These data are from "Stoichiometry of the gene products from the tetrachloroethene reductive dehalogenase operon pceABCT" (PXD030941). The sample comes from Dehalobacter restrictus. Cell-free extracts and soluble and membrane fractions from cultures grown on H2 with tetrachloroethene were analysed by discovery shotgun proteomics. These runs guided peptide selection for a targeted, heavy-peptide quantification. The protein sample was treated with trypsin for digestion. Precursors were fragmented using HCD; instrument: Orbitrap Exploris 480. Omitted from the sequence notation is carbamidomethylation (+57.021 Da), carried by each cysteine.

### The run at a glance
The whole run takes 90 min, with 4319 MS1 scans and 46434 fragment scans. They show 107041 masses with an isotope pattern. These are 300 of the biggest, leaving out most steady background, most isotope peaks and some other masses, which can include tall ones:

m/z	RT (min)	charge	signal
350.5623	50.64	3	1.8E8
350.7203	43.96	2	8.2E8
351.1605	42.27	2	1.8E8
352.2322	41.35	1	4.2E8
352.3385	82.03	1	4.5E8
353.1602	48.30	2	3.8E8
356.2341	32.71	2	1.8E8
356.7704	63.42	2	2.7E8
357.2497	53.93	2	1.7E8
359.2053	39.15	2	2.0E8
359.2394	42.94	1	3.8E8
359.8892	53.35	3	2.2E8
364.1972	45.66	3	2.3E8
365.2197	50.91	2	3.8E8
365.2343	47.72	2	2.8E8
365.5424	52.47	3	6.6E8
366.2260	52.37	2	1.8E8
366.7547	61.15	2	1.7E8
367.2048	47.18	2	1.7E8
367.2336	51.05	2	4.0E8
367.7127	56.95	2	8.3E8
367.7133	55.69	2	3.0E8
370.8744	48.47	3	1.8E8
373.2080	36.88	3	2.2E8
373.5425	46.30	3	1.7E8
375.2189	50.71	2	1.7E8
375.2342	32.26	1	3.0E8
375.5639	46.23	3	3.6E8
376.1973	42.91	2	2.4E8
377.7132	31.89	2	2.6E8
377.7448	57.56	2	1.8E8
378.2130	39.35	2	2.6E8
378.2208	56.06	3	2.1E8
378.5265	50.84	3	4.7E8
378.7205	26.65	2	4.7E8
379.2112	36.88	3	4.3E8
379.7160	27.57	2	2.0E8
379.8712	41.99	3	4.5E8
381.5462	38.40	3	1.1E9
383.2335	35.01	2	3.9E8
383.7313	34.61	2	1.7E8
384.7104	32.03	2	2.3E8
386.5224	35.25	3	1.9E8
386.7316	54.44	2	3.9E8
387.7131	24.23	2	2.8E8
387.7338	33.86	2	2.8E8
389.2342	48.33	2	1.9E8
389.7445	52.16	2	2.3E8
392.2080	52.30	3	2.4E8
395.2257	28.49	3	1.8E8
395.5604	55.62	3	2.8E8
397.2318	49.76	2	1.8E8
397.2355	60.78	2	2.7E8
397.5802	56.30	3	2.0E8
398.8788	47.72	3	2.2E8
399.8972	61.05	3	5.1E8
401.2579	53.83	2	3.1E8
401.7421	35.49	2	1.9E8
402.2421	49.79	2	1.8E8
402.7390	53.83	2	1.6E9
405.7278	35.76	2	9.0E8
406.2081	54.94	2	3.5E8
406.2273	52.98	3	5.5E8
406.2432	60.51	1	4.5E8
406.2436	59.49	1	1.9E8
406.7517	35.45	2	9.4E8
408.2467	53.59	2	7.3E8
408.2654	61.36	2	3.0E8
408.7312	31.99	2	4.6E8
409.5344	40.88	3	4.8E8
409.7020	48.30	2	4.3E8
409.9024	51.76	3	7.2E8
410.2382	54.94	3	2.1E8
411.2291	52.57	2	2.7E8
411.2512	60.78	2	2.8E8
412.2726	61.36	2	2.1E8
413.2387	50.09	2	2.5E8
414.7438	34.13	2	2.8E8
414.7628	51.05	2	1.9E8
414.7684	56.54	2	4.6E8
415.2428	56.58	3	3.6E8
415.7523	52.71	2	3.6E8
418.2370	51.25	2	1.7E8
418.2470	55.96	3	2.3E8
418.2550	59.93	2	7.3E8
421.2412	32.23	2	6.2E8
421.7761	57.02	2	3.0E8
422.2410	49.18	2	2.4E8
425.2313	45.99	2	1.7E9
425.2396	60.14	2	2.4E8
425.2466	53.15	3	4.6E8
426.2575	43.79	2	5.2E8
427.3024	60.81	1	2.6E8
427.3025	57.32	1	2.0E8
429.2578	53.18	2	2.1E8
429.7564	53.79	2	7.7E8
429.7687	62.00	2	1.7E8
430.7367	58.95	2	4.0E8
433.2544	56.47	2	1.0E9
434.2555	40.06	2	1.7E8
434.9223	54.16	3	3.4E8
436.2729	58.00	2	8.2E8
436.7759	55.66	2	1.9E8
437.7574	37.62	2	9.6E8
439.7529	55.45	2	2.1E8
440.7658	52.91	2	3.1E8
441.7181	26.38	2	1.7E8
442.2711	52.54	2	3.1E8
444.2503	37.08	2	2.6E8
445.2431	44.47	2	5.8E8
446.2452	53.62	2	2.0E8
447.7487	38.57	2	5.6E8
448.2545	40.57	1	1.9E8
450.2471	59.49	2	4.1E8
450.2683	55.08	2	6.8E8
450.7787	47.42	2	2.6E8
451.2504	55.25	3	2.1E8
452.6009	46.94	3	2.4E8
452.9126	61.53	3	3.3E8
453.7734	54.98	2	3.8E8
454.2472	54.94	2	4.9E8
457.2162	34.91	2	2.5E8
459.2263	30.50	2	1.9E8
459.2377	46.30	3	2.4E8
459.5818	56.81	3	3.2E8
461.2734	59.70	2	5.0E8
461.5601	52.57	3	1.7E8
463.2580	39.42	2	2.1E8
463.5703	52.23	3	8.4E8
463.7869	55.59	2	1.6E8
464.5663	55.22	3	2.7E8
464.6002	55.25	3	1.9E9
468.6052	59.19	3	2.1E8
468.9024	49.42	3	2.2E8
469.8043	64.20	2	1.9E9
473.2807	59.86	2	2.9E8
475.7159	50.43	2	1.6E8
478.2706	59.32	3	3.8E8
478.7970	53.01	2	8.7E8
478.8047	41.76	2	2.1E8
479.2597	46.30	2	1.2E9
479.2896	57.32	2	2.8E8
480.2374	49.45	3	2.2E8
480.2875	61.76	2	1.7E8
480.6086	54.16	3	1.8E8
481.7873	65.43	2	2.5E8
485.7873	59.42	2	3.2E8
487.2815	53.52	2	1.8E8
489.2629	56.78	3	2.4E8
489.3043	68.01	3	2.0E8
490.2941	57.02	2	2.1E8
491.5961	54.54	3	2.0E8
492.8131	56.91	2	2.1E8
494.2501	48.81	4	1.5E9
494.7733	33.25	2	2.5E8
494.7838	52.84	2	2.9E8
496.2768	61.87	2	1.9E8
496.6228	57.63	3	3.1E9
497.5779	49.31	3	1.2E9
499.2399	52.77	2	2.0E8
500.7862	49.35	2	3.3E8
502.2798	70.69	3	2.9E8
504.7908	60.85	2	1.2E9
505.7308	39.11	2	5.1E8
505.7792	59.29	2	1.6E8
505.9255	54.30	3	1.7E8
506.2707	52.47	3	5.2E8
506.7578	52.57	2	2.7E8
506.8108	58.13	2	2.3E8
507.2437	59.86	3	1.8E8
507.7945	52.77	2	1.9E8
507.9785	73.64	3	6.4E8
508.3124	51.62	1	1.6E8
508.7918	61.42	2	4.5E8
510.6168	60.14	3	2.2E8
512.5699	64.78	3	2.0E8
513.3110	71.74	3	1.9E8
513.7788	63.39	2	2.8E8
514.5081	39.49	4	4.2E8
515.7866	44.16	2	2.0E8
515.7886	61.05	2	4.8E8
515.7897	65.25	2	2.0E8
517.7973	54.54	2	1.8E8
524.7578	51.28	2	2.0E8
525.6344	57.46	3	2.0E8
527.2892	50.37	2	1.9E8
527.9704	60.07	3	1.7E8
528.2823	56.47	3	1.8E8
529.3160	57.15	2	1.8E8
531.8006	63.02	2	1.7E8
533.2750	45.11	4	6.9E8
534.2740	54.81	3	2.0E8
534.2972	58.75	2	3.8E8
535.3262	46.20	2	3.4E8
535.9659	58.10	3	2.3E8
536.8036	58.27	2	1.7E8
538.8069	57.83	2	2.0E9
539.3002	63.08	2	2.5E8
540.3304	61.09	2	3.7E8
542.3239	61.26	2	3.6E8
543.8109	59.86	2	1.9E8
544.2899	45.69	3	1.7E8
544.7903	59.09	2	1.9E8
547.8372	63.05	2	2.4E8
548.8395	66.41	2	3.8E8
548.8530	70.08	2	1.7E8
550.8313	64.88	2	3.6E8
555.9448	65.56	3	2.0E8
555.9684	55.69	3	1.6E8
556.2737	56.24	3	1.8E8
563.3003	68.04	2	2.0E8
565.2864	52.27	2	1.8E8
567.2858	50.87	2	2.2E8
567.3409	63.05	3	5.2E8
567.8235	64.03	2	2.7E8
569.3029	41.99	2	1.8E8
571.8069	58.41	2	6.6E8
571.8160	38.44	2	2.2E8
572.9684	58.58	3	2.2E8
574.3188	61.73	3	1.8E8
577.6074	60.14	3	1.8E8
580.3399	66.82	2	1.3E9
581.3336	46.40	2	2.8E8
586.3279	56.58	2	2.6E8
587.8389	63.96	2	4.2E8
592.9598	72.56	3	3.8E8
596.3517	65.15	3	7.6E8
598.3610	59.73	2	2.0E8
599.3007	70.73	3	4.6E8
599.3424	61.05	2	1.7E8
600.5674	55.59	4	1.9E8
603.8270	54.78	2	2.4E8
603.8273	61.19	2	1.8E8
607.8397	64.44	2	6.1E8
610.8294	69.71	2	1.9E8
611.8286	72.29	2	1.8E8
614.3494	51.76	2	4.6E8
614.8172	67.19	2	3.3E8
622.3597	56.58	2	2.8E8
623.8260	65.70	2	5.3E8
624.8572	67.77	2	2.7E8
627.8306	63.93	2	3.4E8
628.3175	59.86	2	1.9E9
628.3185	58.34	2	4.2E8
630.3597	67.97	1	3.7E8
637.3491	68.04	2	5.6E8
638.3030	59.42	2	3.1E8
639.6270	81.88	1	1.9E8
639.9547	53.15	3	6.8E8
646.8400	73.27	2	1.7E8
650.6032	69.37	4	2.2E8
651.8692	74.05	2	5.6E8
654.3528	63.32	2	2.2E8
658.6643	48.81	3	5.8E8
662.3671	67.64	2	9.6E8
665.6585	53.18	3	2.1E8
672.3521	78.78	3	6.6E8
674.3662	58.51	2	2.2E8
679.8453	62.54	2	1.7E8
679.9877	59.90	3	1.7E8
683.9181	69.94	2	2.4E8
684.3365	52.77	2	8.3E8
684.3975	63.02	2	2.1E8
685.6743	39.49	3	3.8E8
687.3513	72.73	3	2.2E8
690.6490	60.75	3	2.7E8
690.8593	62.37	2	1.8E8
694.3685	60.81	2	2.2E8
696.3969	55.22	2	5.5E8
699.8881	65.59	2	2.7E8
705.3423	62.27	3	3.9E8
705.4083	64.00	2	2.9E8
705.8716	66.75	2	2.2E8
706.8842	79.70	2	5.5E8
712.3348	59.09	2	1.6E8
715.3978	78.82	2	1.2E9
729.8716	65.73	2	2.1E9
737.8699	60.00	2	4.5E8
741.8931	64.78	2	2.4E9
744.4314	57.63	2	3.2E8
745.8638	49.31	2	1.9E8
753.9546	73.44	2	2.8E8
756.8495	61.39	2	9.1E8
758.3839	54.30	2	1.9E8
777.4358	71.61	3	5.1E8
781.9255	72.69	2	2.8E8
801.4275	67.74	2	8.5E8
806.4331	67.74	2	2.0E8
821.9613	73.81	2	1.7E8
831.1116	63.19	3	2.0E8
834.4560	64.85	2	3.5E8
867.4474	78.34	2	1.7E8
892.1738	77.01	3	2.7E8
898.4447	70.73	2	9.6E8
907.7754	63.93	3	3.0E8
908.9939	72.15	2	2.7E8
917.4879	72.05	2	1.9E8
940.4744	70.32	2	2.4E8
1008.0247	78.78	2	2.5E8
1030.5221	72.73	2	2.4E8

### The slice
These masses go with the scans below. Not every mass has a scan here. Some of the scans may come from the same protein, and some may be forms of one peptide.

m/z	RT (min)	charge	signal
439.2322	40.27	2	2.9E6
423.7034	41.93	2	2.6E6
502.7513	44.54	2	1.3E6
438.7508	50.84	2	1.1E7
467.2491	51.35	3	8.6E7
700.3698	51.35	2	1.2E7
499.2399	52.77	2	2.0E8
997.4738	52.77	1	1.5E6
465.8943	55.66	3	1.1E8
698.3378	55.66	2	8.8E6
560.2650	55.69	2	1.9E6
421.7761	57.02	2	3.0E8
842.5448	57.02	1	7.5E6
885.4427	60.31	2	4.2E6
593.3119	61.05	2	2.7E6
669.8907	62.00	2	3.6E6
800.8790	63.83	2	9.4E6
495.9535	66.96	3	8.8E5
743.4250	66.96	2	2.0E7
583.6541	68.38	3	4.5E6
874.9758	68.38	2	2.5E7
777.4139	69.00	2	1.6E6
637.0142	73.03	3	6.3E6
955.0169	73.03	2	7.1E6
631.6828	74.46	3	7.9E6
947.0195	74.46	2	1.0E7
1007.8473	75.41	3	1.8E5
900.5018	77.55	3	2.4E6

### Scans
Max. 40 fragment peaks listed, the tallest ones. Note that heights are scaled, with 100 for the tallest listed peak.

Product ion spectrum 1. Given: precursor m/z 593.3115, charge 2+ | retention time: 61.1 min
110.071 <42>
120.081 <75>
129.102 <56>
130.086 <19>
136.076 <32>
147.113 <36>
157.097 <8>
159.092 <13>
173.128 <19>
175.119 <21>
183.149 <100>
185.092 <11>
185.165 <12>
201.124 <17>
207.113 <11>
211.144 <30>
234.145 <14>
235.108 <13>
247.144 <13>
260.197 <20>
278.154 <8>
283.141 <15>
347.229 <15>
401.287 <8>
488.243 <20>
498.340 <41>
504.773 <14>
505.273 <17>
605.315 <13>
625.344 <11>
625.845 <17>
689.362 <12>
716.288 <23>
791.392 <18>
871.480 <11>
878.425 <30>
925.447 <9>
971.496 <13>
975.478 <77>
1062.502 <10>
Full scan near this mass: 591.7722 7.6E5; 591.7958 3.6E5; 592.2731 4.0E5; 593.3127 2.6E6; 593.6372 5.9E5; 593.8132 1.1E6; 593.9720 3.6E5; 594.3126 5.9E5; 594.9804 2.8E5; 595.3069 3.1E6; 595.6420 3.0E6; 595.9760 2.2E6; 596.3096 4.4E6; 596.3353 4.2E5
Plausible peptides:
1) PLPSWTEDLK, probability 99%
Assigned peaks: 183.149 a2 | 975.478 y8 | 129.102 y1-18 | 147.113 y1 | 878.425 y7 | 211.144 b2 | 716.288 int PSWTED | 260.197 y2 | 488.243 y8^2+ | 130.086 y1-17 | 791.392 y6 | 605.315 y5 | 159.092 imm(W)

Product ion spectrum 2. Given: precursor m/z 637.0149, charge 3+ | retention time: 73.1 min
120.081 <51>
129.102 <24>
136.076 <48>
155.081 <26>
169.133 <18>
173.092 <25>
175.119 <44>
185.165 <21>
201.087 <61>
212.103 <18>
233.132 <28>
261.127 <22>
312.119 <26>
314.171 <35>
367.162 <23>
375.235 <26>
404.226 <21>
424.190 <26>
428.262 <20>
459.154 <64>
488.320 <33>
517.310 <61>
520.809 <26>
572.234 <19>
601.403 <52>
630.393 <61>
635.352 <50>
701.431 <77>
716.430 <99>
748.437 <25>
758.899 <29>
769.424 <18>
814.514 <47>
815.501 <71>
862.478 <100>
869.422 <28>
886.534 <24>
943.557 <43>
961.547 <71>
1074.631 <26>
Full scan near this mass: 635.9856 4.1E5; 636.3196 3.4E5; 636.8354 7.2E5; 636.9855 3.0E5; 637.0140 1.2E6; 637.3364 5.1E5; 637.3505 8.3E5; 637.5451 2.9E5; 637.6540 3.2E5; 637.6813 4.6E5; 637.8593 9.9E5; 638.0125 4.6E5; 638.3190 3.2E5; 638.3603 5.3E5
Plausible peptides:
1) M[+15.9949]IYFIGAGPGAVDLITVR, probability 99%
Assigned peaks: 716.430 y6 | 815.501 y7 | 601.403 y5 | 120.081 imm(F) | 136.076 imm(Y) | 175.119 y1 | 943.557 y9 | 488.320 y4 | 233.132 a2 | 869.422 b8 | 424.190 b3 | 520.809 y10^2+ | 375.235 y3 | 886.534 y8 | 261.127 b2 | 212.103 int GPG
Further peaks fit a co-eluting peptide: AEIVNLAEIFR, charge 2, m/z 637.86; its peaks: 201.087 b2 | 314.171 b3 | 635.352 y5 | 748.437 y6 | 862.478 y7 | 961.547 y8 | 1074.631 y9

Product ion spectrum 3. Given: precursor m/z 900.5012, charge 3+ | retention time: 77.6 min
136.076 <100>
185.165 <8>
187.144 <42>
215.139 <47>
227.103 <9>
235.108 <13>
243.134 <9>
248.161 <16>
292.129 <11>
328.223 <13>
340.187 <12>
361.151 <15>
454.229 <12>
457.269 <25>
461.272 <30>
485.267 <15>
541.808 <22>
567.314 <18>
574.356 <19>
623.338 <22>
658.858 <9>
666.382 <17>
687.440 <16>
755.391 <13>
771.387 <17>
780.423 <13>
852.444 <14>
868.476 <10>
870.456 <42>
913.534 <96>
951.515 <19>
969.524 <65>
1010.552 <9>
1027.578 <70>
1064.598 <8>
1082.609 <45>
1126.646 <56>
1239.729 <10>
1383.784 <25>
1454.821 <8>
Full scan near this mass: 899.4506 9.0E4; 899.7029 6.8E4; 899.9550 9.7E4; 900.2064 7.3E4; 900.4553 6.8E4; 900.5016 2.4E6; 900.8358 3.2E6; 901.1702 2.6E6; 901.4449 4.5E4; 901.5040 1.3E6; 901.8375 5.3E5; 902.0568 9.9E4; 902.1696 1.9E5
Plausible peptides:
1) TLLEQADVVIYAGSLVNPELLNVTK, probability 99%
Assigned peaks: 136.076 imm(Y) | 913.534 y8 | 1027.578 y9 | 969.524 b9 | 1126.646 y10 | 215.139 b2 | 1082.609 b10 | 187.144 a2 | 870.456 b8 | 461.272 y4 | 1383.784 y13 | 457.269 b4 | 951.515 b9-18 | 574.356 y5 | 567.314 b5-18 | 771.387 b7 | 666.382 int PELLNV | 248.161 y2 | 687.440 y6 | 852.444 b8-18 | 328.223 b3 | 235.108 int YA | 454.229 int NPEL | 340.187 int PEL | 292.129 int YAG | 1239.729 y11 | 227.103 int PE | 243.134 int LE | 1010.552 y9-17 | 1064.598 b10-18 | 1454.821 y14

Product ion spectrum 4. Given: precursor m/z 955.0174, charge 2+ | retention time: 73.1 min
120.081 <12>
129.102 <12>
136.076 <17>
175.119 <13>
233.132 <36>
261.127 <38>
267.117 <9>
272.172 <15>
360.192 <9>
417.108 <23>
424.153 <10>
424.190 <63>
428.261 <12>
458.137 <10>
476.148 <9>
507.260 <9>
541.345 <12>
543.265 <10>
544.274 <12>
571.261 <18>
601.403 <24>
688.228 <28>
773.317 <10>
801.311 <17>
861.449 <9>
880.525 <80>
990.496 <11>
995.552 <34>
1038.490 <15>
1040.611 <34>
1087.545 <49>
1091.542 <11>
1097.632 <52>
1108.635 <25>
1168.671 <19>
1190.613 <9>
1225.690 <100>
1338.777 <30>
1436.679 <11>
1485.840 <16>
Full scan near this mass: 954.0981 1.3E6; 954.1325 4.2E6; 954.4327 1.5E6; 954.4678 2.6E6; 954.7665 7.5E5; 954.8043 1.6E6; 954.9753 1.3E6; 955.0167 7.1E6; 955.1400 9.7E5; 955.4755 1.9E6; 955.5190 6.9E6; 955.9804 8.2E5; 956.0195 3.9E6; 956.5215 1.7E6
The same neutral mass as scan 2, at another charge and at about the same time. The peaks in common include scan 2's b2, b3, y1 and y5.
Plausible peptides:
1) M[+15.9949]IYFIGAGPGAVDLITVR, probability 99%
Assigned peaks: 1225.690 y13 | 424.190 b3 | 1097.632 y11 | 261.127 b2 | 233.132 a2 | 1040.611 y10 | 1338.777 y14 | 601.403 y5 | 1168.671 y12 | 571.261 b4 | 136.076 imm(Y) | 1485.840 y15 | 175.119 y1 | 120.081 imm(F) | 543.265 a4 | 360.192 b3-64 | 507.260 b4-64

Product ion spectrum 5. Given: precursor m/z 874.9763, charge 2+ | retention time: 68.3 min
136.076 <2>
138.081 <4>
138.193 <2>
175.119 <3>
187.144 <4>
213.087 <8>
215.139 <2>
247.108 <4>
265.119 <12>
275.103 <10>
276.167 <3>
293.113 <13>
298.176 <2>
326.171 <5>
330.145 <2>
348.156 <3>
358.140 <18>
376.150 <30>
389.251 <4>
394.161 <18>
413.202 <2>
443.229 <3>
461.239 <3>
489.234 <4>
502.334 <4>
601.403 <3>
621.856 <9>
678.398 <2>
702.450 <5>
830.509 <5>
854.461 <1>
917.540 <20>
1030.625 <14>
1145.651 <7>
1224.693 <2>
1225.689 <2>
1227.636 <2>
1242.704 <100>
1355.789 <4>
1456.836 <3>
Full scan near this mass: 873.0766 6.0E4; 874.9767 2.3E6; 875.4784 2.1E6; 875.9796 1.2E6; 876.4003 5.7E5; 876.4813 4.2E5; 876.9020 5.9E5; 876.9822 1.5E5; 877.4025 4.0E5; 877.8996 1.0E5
Plausible peptides:
1) EYTLPDISQTVIITR, probability 99%
Assigned peaks: 1242.704 y11 | 376.150 b3-18 | 917.540 y8 | 394.161 b3 | 1030.625 y9 | 293.113 b2 | 265.119 a2 | 275.103 b2-18 | 621.856 y11^2+ | 213.087 int PD | 1145.651 y10 | 702.450 y6 | 830.509 y7 | 326.171 int LPD | 502.334 y4 | 1355.789 y12 | 489.234 b4-18 | 389.251 y3 | 187.144 int TL-28 | 601.403 y5 | 276.167 y2 | 1456.836 y13 | 175.119 y1 | 136.076 imm(Y) | 215.139 int TL | 1225.689 y11-17 | 1224.693 y11-18 | 678.398 y12^2+ | 413.202 int PDIS

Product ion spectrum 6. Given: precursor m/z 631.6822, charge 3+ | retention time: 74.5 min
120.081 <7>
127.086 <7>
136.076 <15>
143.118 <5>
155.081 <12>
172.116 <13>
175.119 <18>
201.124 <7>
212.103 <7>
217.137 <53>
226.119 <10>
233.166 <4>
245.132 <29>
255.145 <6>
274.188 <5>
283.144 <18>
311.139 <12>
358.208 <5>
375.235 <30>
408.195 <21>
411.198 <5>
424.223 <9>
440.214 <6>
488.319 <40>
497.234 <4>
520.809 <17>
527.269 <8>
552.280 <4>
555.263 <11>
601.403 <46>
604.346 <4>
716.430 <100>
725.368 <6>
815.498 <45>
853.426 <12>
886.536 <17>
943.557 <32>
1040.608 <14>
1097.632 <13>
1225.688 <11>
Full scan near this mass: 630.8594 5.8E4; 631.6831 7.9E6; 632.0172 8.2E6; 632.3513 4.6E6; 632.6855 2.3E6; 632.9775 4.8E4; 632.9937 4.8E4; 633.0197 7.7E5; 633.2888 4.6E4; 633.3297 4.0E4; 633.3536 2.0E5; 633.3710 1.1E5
Compared with scan 4, this peptide measures about 16.00 Da lighter. The peaks in common include that scan's y1, y5, y10, y11 and y13. Moved by the same mass: that scan's b2 to 245.132, b3 to 408.195, b4 to 555.263.
Plausible peptides:
1) MIYFIGAGPGAVDLITVR, probability 99%
Assigned peaks: 716.430 y6 | 217.137 a2 | 601.403 y5 | 815.498 y7 | 488.319 y4 | 943.557 y9 | 375.235 y3 | 245.132 b2 | 408.195 b3 | 175.119 y1 | 283.144 int YF-28 | 886.536 y8 | 520.809 y10^2+ | 136.076 imm(Y) | 1040.608 y10 | 1097.632 y11 | 311.139 int YF | 155.081 int GP | 853.426 b8 | 1225.688 y13 | 555.263 b4 | 226.119 int AGP | 424.223 int IYF | 527.269 a4 | 201.124 int TV | 120.081 imm(F) | 212.103 int GPG | 127.086 int GP-28 | 725.368 b6 | 440.214 int PGAVD | 274.188 y2 | 358.208 y3-17 | 604.346 y13-18^2+

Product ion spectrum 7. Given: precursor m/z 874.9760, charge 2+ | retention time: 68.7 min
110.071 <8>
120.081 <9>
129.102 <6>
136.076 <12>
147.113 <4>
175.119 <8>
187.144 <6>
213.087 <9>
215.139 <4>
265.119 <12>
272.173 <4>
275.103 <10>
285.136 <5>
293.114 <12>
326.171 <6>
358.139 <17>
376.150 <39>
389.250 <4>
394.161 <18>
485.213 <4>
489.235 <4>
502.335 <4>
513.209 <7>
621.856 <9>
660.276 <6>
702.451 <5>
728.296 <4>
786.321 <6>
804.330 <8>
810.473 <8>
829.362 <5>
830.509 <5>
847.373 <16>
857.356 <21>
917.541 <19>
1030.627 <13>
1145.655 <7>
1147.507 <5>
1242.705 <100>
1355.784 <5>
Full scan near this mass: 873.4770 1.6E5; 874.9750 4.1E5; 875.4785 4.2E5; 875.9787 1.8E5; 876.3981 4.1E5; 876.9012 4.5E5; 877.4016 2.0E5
The same precursor as scan 5 and at about the same time. Shared peaks include that scan's y6, y7, y8, y9, y10, y11, y11^2+ and y12.
Plausible peptides:
1) EYTLPDISQTVIITR, probability 99%
Assigned peaks: 1242.705 y11 | 376.150 b3-18 | 917.541 y8 | 394.161 b3 | 1030.627 y9 | 265.119 a2 | 136.076 imm(Y) | 293.114 b2 | 275.103 b2-18 | 213.087 int PD | 621.856 y11^2+ | 175.119 y1 | 1145.655 y10 | 187.144 int TL-28 | 326.171 int LPD | 702.451 y6 | 830.509 y7 | 1355.784 y12 | 489.235 b4-18 | 389.250 y3 | 502.335 y4 | 215.139 int TL

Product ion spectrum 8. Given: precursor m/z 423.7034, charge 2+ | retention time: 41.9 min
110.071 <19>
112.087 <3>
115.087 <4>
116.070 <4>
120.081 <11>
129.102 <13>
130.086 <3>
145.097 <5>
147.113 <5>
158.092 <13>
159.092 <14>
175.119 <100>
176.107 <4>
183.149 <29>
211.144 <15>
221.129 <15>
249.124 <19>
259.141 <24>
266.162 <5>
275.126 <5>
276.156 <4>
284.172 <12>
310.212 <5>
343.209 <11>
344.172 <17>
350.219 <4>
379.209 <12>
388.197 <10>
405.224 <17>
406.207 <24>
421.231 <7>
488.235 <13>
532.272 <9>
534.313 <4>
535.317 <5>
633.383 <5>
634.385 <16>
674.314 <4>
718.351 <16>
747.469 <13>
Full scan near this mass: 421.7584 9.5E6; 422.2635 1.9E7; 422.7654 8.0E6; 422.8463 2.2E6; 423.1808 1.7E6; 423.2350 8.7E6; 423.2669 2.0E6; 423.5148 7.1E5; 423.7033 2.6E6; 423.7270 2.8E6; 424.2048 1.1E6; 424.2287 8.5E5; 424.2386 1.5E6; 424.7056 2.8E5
Plausible peptides:
1) ATWPDEK, probability 75%
Assigned peaks: 159.092 imm(W) | 129.102 y1-18 | 488.235 y4 | 145.097 a2 | 147.113 y1 | 276.156 y2 | 674.314 y5 | 130.086 y1-17

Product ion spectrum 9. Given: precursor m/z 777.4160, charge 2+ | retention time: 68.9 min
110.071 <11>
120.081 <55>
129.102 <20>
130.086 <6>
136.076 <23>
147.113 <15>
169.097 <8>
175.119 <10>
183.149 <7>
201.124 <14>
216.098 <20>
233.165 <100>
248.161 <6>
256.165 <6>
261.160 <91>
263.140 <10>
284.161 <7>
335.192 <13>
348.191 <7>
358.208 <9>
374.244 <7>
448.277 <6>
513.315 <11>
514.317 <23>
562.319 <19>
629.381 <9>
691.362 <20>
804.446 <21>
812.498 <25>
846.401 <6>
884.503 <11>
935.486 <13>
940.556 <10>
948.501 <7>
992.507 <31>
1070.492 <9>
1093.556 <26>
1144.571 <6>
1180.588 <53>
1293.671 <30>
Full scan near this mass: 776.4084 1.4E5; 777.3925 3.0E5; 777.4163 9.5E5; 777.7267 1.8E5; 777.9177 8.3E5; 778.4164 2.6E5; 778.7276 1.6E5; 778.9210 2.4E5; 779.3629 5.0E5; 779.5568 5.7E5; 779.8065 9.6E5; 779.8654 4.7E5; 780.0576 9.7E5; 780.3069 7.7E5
Plausible peptides:
1) IFLSTGMLENLSTK, probability 99%
Assigned peaks: 233.165 a2 | 261.160 b2 | 120.081 imm(F) | 1180.588 y11 | 992.507 b9 | 1293.671 y12 | 1093.556 y10 | 804.446 y7 | 691.362 y6 | 129.102 y1-18 | 562.319 b5 | 147.113 y1 | 201.124 int LS | 935.486 y8 | 335.192 y3 | 374.244 b3 | 348.191 int FLS | 130.086 y1-17 | 248.161 y2 | 448.277 y4

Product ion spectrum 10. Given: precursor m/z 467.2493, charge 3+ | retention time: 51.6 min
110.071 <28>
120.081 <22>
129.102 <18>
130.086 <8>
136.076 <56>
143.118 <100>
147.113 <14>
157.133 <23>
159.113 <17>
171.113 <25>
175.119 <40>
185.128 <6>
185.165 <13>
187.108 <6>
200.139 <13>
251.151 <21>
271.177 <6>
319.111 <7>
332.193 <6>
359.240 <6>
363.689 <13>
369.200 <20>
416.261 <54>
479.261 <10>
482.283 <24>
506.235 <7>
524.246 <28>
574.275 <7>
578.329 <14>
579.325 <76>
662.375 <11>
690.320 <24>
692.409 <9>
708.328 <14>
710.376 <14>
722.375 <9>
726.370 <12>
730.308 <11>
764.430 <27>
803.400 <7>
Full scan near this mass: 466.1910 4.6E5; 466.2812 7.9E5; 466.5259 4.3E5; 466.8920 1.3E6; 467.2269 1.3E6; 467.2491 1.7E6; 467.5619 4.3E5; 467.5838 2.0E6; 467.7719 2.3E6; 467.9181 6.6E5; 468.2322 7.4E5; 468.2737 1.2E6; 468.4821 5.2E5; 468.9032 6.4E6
Plausible peptides:
1) LHTGDPSIYGAIR, probability 99%
Assigned peaks: 579.325 y5 | 136.076 imm(Y) | 416.261 y4 | 175.119 y1 | 524.246 b5 | 110.071 imm(H) | 690.320 b7-18 | 157.133 int AI-28 | 251.151 b2 | 708.328 b7 | 692.409 y6 | 803.400 b8-18 | 506.235 b5-18 | 271.177 y2-17 | 185.128 int AI | 359.240 y3

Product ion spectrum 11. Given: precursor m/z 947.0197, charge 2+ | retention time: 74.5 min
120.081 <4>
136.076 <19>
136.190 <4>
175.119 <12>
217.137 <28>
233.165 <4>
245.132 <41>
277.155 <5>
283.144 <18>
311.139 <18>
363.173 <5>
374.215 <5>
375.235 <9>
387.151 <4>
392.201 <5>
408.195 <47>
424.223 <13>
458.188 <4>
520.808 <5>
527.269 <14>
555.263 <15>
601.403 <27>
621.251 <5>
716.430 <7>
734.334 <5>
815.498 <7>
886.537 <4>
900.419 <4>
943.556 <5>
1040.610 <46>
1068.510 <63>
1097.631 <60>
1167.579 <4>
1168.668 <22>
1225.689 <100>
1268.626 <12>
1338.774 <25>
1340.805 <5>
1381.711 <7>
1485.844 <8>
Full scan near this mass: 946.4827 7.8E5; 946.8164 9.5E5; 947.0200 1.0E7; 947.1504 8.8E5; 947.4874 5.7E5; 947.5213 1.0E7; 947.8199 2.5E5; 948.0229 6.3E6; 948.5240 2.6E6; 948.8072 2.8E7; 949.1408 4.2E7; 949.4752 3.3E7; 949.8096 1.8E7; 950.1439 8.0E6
The same neutral mass as scan 6, in a different charge state and at about the same time. The peaks in common include that scan's y6, y7, y8, y9, y10, y10^2+, y11 and y13.
Plausible peptides:
1) MIYFIGAGPGAVDLITVR, probability 99%
Assigned peaks: 1225.689 y13 | 1097.631 y11 | 408.195 b3 | 1040.610 y10 | 245.132 b2 | 217.137 a2 | 601.403 y5 | 1338.774 y14 | 1168.668 y12 | 136.076 imm(Y) | 283.144 int YF-28 | 311.139 int YF | 555.263 b4 | 527.269 a4 | 424.223 int IYF | 175.119 y1 | 375.235 y3 | 1485.844 y15 | 815.498 y7 | 716.430 y6 | 943.556 y9 | 520.808 y10^2+ | 277.155 int IY | 120.081 imm(F) | 886.537 y8

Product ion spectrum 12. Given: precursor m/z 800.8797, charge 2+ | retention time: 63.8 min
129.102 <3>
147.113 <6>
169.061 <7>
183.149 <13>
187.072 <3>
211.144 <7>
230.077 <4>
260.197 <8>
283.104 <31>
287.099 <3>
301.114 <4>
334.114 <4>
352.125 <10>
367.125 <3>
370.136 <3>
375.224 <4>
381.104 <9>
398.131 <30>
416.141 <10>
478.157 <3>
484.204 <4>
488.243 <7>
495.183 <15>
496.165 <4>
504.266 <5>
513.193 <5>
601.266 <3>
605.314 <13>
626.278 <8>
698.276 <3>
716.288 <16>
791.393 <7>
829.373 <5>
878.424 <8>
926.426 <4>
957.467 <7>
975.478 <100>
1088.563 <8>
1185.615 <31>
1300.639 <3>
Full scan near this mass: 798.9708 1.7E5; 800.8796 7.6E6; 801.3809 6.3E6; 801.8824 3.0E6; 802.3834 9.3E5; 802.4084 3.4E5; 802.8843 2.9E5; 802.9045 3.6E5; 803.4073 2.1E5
Compared with scan 1, the neutral mass is about 415.14 Da heavier. Shared peaks include that scan's y1, y2, y5, y6, y7, y8 and y8^2+. Moved by the same mass: scan 1's b2 to 626.278 (b6 here).
Plausible peptides:
1) EGNDPLPSWTEDLK, probability 99%
Assigned peaks: 975.478 y8 | 1185.615 y10 | 283.104 b3-18 | 398.131 b4-18 | 716.288 int PSWTED | 495.183 b5-18 | 605.314 y5 | 183.149 int PL-28 | 416.141 b4 | 878.424 y7 | 1088.563 y9 | 260.197 y2 | 626.278 b6 | 791.393 y6 | 957.467 y8-18 | 211.144 int PL | 169.061 b2-18 | 488.243 y8^2+ | 147.113 y1 | 504.266 y4 | 513.193 b5 | 301.114 b3 | 496.165 b5-17 | 375.224 y3 | 230.077 int ND | 187.072 b2 | 1300.639 y11 | 601.266 int PSWTE | 129.102 y1-18 | 287.099 int GND

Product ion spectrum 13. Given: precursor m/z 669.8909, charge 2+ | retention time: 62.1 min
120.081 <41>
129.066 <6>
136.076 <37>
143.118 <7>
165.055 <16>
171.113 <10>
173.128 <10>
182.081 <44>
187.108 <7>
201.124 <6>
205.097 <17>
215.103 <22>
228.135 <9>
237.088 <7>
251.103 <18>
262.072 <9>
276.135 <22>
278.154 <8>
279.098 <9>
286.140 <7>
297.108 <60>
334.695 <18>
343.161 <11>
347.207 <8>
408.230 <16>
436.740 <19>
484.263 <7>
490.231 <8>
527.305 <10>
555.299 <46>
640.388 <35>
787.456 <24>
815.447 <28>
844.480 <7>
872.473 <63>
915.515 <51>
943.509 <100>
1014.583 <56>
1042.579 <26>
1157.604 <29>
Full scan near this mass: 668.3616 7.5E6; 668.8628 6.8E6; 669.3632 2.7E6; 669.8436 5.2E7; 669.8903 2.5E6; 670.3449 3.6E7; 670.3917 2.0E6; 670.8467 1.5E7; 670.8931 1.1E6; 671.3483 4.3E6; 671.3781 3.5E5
Plausible peptides: no reliable match

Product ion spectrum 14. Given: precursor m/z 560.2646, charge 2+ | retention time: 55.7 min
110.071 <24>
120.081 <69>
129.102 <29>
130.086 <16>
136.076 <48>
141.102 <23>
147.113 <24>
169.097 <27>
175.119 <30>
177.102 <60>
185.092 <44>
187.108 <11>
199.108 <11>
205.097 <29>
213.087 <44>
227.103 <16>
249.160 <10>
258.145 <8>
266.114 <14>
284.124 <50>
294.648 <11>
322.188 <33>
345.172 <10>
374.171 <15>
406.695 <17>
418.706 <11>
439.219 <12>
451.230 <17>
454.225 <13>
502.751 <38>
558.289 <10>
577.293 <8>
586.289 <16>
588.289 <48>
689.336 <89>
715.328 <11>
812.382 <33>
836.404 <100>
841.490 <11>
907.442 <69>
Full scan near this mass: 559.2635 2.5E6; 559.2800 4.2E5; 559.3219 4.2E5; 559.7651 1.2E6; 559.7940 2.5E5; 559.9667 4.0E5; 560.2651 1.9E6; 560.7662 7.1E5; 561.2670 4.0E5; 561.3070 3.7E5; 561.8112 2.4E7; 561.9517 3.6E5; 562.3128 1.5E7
Plausible peptides:
1) DPAFTHEFR, probability 99%
Assigned peaks: 836.404 y6 | 689.336 y5 | 120.081 imm(F) | 907.442 y7 | 284.124 b3 | 588.289 y4 | 185.092 a2 | 213.087 b2 | 502.751 y8^2+ | 322.188 y2 | 175.119 y1 | 169.097 int PA | 110.071 imm(H) | 141.102 int PA-28 | 451.230 y3 | 266.114 b3-18 | 454.225 y7^2+ | 418.706 y6^2+ | 294.648 y4^2+ | 345.172 y5^2+

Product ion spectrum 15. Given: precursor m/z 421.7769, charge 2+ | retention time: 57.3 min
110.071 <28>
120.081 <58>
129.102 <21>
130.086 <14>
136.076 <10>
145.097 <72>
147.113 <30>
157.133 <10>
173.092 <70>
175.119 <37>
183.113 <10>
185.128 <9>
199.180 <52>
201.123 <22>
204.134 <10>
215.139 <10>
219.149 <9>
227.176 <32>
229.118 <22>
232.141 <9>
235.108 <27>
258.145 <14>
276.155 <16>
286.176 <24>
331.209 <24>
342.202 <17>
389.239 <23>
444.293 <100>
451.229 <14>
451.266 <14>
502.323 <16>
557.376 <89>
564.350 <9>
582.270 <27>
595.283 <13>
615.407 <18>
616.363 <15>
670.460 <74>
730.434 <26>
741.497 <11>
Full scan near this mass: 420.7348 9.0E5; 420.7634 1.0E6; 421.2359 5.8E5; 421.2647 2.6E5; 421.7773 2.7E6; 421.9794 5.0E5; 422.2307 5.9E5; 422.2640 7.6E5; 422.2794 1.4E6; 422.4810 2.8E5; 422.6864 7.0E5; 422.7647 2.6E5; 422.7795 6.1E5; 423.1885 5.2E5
Plausible peptides:
1) TALILVGR, probability 99%
Assigned peaks: 444.293 y4 | 557.376 y5 | 670.460 y6 | 145.097 a2 | 173.092 b2 | 199.180 int LI-28 | 175.119 y1 | 227.176 int LI | 286.176 b3 | 331.209 y3 | 741.497 y7 | 157.133 int AL-28 | 185.128 int AL | 232.141 y2

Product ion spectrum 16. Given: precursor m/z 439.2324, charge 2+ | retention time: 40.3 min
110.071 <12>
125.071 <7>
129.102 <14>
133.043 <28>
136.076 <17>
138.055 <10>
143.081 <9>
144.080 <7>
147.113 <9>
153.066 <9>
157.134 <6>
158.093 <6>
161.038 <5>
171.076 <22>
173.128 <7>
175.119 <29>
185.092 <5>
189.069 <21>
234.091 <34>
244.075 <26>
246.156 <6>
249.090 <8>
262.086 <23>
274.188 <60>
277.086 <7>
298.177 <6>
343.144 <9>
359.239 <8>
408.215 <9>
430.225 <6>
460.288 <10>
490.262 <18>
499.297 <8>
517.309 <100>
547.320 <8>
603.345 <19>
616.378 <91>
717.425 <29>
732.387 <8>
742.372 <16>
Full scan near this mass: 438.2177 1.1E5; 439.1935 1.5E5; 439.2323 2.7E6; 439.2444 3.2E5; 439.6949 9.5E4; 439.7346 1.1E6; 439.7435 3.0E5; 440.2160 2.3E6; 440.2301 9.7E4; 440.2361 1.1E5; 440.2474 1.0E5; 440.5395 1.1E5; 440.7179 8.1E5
Plausible peptides:
1) CTVGTLAR, probability 99%
Assigned peaks: 517.309 y5 | 616.378 y6 | 234.091 a2 | 175.119 y1 | 717.425 y7 | 133.043 a1 | 244.075 b2-18 | 262.086 b2 | 460.288 y4 | 343.144 b3-18 | 499.297 y5-18 | 359.239 y3 | 246.156 y2 | 430.225 precursor-18^2+ | 158.093 y1-17

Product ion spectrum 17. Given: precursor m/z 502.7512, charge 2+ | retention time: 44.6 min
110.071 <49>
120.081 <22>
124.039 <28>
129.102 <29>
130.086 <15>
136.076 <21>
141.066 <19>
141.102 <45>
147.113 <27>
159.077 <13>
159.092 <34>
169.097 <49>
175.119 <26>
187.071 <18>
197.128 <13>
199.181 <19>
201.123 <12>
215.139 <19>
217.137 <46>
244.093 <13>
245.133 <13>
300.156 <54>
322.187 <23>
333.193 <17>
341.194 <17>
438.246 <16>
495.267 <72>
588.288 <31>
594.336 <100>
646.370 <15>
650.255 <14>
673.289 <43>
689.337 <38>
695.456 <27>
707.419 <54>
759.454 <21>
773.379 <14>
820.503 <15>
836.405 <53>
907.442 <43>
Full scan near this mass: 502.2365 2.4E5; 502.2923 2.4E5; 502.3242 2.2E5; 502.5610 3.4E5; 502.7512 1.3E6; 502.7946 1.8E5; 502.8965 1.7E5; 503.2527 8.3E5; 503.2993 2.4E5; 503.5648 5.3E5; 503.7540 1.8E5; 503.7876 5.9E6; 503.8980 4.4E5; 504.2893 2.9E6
Relative to scan 14, the neutral mass is about 115.03 Da lighter. Shared peaks include scan 14's y1, y2, y4, y5, y6 and y7. Shifted by that mass: that scan's b3 to 169.097 (b2 here).
Plausible peptides:
1) PAFTHEFR, probability 99%
Assigned peaks: 836.405 y6 | 110.071 imm(H) | 169.097 b2 | 141.102 a2 | 907.442 y7 | 689.337 y5 | 588.288 y4 | 175.119 y1 | 322.187 y2 | 120.081 imm(F)

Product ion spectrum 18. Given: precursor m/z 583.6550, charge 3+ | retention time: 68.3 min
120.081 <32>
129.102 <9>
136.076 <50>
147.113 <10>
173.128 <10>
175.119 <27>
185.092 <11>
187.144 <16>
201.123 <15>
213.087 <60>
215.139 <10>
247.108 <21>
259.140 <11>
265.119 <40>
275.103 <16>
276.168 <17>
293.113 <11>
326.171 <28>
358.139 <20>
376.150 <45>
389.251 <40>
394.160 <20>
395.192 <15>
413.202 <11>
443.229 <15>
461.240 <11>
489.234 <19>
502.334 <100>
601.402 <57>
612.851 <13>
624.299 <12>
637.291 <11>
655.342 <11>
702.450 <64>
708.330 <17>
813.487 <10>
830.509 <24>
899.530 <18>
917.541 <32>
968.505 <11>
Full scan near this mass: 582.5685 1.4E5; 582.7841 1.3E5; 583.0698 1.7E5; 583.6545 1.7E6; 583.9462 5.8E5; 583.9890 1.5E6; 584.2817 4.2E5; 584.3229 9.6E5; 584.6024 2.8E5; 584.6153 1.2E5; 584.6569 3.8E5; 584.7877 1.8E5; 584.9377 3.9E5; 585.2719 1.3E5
The same neutral mass as scan 5, at another charge and at about the same time. Recurring here: scan 5's y1, y2, y3, y4, y5, y6, y7 and y8.
Plausible peptides:
1) EYTLPDISQTVIITR, probability 99%
Assigned peaks: 502.334 y4 | 702.450 y6 | 213.087 int PD | 601.402 y5 | 136.076 imm(Y) | 376.150 b3-18 | 265.119 a2 | 389.251 y3 | 917.541 y8 | 326.171 int LPD | 175.119 y1 | 830.509 y7 | 394.160 b3 | 489.234 b4-18 | 899.530 y8-18 | 276.168 y2 | 187.144 int TL-28 | 275.103 b2-18 | 201.123 int IS | 612.851 y11-18^2+ | 185.092 int PD-28 | 413.202 int PDIS | 259.140 y2-17 | 293.113 b2 | 215.139 int TL | 813.487 y7-17 | 173.128 int IS-28

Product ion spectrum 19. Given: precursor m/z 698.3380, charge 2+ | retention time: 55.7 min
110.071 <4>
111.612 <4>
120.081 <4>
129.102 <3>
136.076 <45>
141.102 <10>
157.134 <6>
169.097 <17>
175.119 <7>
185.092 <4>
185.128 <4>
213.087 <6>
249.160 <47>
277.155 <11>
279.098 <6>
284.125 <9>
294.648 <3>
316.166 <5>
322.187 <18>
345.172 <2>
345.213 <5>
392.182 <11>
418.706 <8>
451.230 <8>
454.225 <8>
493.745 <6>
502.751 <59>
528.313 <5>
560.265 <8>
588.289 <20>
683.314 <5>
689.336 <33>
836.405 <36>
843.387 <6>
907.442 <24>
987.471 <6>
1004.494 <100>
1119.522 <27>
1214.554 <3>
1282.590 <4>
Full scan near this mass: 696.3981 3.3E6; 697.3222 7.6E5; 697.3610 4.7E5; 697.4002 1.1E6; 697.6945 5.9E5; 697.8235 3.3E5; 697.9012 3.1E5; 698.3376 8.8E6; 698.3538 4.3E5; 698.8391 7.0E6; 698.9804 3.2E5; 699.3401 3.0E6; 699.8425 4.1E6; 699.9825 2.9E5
Against scan 14, this peptide measures about 276.15 Da heavier. Shared peaks include that scan's y4, y5, y5^2+, y6, y6^2+, y7, y7^2+ and y8^2+.
Plausible peptides:
1) LYDPAFTHEFR, probability 99%
Assigned peaks: 1004.494 y8 | 502.751 y8^2+ | 249.160 a2 | 136.076 imm(Y) | 836.405 y6 | 689.336 y5 | 1119.522 y9 | 907.442 y7 | 588.289 y4 | 322.187 y2 | 169.097 int PA | 277.155 b2 | 392.182 b3 | 141.102 int PA-28 | 284.125 int DPA | 418.706 y6^2+ | 454.225 y7^2+ | 451.230 y3 | 175.119 y1 | 987.471 y8-17 | 279.098 int YD | 213.087 int DP | 493.745 y8-18^2+ | 683.314 int PAFTHE | 316.166 int PAF | 110.071 imm(H) | 120.081 imm(F) | 185.092 int DP-28 | 1282.590 y10 | 345.172 y5^2+

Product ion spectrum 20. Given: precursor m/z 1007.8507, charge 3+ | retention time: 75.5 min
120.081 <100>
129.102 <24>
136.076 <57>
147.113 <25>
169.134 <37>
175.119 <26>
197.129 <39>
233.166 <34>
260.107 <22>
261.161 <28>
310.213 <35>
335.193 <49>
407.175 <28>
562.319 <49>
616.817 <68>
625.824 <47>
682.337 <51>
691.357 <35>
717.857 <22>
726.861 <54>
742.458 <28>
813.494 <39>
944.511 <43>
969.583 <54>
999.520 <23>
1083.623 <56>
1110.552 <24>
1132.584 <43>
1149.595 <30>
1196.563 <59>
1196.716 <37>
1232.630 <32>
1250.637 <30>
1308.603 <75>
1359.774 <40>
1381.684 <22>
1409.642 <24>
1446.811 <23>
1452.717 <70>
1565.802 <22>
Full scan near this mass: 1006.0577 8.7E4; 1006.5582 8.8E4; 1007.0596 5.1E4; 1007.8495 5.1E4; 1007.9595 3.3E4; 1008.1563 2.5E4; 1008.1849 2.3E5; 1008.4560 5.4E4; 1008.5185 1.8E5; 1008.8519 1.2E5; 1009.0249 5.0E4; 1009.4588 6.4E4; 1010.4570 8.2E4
Relative to scan 9, the neutral mass is about 1467.71 Da heavier. The peaks in common include scan 9's y1, y3 and y6.
Plausible peptides:
1) EDIALLASHQATMAIFLSTGM[+15.9949]LENLSTK, probability 90%
Assigned peaks: 120.081 imm(F) | 1452.717 b14 | 616.817 b12-18^2+ | 726.861 b14^2+ | 682.337 b13-18^2+ | 562.319 y5 | 335.193 y3 | 625.824 b12^2+ | 944.511 y9-64 | 1132.584 y11-64 | 691.357 y6 | 233.166 int IF-28 | 1232.630 b12-18 | 1149.595 b11 | 1250.637 b12 | 261.161 int IF | 147.113 y1 | 129.102 y1-18 | 1381.684 b13 | 717.857 b14-18^2+ | 1565.802 b15

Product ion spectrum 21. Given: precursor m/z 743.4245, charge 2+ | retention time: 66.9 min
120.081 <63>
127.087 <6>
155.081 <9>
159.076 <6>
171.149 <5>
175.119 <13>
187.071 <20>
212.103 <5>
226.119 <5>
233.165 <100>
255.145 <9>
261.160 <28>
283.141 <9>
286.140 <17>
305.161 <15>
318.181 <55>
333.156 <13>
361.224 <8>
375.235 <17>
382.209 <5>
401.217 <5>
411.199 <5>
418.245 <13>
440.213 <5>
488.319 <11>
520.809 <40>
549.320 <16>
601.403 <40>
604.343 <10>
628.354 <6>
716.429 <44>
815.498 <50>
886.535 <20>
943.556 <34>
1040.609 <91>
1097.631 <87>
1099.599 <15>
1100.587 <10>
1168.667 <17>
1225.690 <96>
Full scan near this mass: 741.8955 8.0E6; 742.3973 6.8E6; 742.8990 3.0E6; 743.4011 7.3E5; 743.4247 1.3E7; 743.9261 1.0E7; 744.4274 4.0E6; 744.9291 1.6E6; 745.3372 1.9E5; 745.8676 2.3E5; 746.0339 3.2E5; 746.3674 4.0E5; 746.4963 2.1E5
Relative to scan 6, this peptide measures about 407.19 Da lighter. The peaks in common include that scan's y6, y7, y8, y9, y10, y10^2+, y11 and y13. Moved by the same mass: scan 6's b6 to 318.181 (b3 here).
Plausible peptides:
1) FIGAGPGAVDLITVR, probability 99%
Assigned peaks: 233.165 a2 | 1225.690 y13 | 1040.609 y10 | 1097.631 y11 | 120.081 imm(F) | 318.181 b3 | 815.498 y7 | 716.429 y6 | 520.809 y10^2+ | 601.403 y5 | 943.556 y9 | 261.160 b2 | 886.535 y8 | 286.140 int AVD | 1168.667 y12 | 375.235 y3 | 549.320 y11^2+ | 175.119 y1 | 488.319 y4 | 604.343 y13-18^2+ | 155.081 int GP | 283.141 int GAGP | 127.087 int GP-28 | 440.213 int PGAVD | 212.103 int GPG | 226.119 int AGP

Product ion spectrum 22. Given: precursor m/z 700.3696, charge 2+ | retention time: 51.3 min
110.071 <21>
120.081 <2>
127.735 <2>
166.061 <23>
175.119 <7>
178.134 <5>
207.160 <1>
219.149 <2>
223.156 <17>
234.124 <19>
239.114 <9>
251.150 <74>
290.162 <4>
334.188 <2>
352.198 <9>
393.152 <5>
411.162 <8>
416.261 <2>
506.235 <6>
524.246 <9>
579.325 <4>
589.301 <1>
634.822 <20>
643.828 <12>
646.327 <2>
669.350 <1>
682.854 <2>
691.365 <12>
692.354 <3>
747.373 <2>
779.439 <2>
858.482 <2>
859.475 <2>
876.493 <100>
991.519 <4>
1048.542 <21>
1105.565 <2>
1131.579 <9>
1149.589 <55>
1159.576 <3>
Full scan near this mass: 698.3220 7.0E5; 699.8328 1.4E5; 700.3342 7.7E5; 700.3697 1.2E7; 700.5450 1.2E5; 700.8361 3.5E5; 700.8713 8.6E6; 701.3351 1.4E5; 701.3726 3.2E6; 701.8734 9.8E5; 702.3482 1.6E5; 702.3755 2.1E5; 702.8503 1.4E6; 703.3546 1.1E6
Same neutral mass as scan 10, at another charge and at about the same time. Recurring here: scan 10's b2, b5, y1, y4 and y5.
Plausible peptides:
1) LHTGDPSIYGAIR, probability 99%
Assigned peaks: 876.493 y8 | 251.150 b2 | 1149.589 y11 | 110.071 imm(H) | 1048.542 y10 | 634.822 y12-18^2+ | 223.156 a2 | 691.365 precursor-18^2+ | 643.828 y12^2+ | 352.198 b3 | 239.114 int HT | 524.246 b5 | 1131.579 y11-18 | 411.162 int HTGD | 175.119 y1 | 506.235 b5-18 | 579.325 y5 | 991.519 y9 | 859.475 y8-17 | 416.261 y4 | 779.439 y7 | 334.188 b3-18 | 858.482 y8-18 | 589.301 int PSIYGA

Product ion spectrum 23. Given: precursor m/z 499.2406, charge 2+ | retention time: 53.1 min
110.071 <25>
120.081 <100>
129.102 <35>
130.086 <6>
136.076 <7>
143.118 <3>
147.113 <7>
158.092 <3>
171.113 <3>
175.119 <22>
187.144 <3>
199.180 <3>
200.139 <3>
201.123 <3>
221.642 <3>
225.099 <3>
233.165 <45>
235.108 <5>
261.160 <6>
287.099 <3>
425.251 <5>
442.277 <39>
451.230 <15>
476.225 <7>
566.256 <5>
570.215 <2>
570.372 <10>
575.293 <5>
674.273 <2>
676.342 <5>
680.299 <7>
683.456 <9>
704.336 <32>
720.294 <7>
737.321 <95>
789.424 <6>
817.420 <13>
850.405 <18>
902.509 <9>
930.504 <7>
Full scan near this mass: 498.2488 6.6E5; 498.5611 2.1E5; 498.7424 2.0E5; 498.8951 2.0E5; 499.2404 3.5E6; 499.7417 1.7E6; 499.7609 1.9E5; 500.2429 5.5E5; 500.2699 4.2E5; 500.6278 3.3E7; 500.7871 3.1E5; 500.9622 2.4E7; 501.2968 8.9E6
Plausible peptides:
1) FLGNDFER, probability 99%
Assigned peaks: 120.081 imm(F) | 737.321 y6 | 233.165 a2 | 175.119 y1 | 850.405 y7 | 451.230 y3 | 720.294 y6-17 | 680.299 y5 | 261.160 b2 | 566.256 y4 | 143.118 int LG-28 | 287.099 int GND | 158.092 y1-17 | 171.113 int LG

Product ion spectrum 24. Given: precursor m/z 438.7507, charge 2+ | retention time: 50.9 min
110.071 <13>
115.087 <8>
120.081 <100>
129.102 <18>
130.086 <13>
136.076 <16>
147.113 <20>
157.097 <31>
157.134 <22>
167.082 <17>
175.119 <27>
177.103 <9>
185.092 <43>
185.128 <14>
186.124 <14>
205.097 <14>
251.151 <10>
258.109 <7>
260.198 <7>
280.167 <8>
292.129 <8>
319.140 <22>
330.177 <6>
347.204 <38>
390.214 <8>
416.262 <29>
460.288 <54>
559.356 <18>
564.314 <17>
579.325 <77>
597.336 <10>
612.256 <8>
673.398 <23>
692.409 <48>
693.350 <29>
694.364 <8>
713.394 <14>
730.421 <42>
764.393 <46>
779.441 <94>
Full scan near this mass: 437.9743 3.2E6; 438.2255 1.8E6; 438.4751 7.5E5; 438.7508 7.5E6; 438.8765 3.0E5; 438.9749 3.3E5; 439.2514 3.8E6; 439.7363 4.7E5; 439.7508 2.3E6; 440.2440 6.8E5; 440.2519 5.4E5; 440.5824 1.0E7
Compared with scan 22, this peptide measures about 523.24 Da lighter. Shared peaks include scan 22's y1, y4, y5 and y7.
Plausible peptides:
1) PSIYGAIR, probability 99%
Assigned peaks: 779.441 y7 | 579.325 y5 | 692.409 y6 | 185.092 b2 | 157.097 a2 | 416.262 y4 | 175.119 y1 | 167.082 b2-18 | 136.076 imm(Y) | 280.167 b3-18 | 292.129 int YGA

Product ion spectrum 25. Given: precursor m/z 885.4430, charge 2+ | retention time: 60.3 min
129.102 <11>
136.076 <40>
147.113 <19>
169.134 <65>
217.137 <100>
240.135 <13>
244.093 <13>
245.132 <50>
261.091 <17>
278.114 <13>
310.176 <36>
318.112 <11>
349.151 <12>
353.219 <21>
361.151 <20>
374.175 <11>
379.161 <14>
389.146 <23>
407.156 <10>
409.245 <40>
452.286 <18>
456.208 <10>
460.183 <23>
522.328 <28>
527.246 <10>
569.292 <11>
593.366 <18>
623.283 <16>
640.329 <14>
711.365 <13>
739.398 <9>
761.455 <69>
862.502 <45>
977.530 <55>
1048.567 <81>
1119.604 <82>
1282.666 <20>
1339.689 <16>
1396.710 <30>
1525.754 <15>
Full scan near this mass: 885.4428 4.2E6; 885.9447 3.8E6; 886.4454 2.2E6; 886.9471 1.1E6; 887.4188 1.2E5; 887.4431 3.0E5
Plausible peptides:
1) LMEGGYAADTPAAIVYK, probability 99%
Assigned peaks: 217.137 a2 | 1119.604 y11 | 1048.567 y10 | 761.455 y7 | 977.530 y9 | 245.132 b2 | 862.502 y8 | 409.245 y3 | 136.076 imm(Y) | 310.176 y2 | 1396.710 y14 | 522.328 y4 | 353.219 int PAAI | 1282.666 y12 | 147.113 y1 | 593.366 y5 | 452.286 int PAAIV | 261.091 int ME | 1339.689 y13 | 1525.754 y15 | 244.093 int EGG | 278.114 int GGY | 240.135 int PAA | 349.151 int GGYA | 129.102 y1-18 | 318.112 int MEG | 374.175 b3 | 407.156 int EGGY

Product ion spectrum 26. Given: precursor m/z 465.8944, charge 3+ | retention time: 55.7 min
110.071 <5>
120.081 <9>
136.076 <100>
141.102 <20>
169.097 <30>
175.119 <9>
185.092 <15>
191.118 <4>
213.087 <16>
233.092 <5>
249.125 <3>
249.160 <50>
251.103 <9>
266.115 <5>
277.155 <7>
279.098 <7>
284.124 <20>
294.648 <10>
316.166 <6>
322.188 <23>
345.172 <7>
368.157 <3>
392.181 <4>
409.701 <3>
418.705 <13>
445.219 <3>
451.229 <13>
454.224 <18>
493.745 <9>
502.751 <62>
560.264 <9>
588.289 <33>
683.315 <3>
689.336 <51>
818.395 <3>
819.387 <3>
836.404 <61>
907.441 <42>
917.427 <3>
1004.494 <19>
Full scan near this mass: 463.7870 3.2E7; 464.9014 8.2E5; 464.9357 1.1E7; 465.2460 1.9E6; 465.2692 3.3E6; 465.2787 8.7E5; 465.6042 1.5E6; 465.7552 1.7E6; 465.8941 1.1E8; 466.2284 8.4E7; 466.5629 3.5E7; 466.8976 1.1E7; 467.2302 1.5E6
The same neutral mass as scan 19, at another charge and at about the same time. Recurring here: that scan's y5, y5^2+, y6, y6^2+, y7, y7^2+, y8 and y8^2+.
Plausible peptides:
1) LYDPAFTHEFR, probability 99%
Assigned peaks: 136.076 imm(Y) | 502.751 y8^2+ | 836.404 y6 | 689.336 y5 | 249.160 a2 | 907.441 y7 | 588.289 y4 | 169.097 int PA | 322.188 y2 | 284.124 int DPA | 141.102 int PA-28 | 1004.494 y8 | 454.224 y7^2+ | 213.087 int DP | 185.092 int DP-28 | 418.705 y6^2+ | 451.229 y3 | 294.648 y4^2+ | 493.745 y8-18^2+ | 175.119 y1 | 251.103 int YD-28 | 120.081 imm(F) | 277.155 b2 | 345.172 y5^2+ | 279.098 int YD | 316.166 int PAF | 110.071 imm(H) | 392.181 b3 | 818.395 y6-18 | 445.219 y7-18^2+ | 683.315 int PAFTHE | 249.125 int FT | 409.701 y6-18^2+ | 368.157 int THE

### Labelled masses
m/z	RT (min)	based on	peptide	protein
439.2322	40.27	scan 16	CTVGTLAR	cobM
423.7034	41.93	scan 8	ATWPDEK (uncertain)	cobM, if the peptide is right
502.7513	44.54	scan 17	PAFTHEFR	cobM
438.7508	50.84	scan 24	PSIYGAIR	cobM
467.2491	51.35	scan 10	LHTGDPSIYGAIR	cobM
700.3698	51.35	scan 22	LHTGDPSIYGAIR	cobM
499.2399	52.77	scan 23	FLGNDFER	cobM
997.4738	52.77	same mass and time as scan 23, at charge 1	FLGNDFER	cobM
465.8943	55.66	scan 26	LYDPAFTHEFR	cobM
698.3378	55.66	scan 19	LYDPAFTHEFR	cobM
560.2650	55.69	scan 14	DPAFTHEFR	cobM
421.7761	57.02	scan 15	TALILVGR	cobM
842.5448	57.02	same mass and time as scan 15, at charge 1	TALILVGR	cobM
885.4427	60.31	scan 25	LMEGGYAADTPAAIVYK	cobM
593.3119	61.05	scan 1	PLPSWTEDLK	cobM
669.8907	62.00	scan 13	not assigned	-
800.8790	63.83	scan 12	EGNDPLPSWTEDLK	cobM
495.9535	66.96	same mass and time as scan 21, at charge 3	FIGAGPGAVDLITVR	cobM
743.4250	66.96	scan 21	FIGAGPGAVDLITVR	cobM
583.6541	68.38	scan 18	EYTLPDISQTVIITR	cobM
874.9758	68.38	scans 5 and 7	EYTLPDISQTVIITR	cobM
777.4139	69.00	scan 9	IFLSTGMLENLSTK	cobM
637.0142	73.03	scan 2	M[+15.9949]IYFIGAGPGAVDLITVR	cobM
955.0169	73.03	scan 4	M[+15.9949]IYFIGAGPGAVDLITVR	cobM
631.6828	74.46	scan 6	MIYFIGAGPGAVDLITVR	cobM
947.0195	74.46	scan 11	MIYFIGAGPGAVDLITVR	cobM
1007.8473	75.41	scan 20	EDIALLASHQATMAIFLSTGM[+15.9949]LENLSTK	cobM
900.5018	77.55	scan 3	TLLEQADVVIYAGSLVNPELLNVTK	cobM

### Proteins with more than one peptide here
- Scans 1, 2, 3, 4, 5, 6, 7, 9, 10, 11, 12, 14, 15, 16, 17, 18, 19, 20, 21, 22, 23, 24, 25 and 26: 17 peptides of Precorrin-4 C(11)-methyltransferase (cobM, A0A857DLV1). These scans cover residues 1-18, 21-45, 78-90, 122-136, 147-191, 202-209, 219-234 and 237-261 of its 261 residues. Scan 8 may belong here too.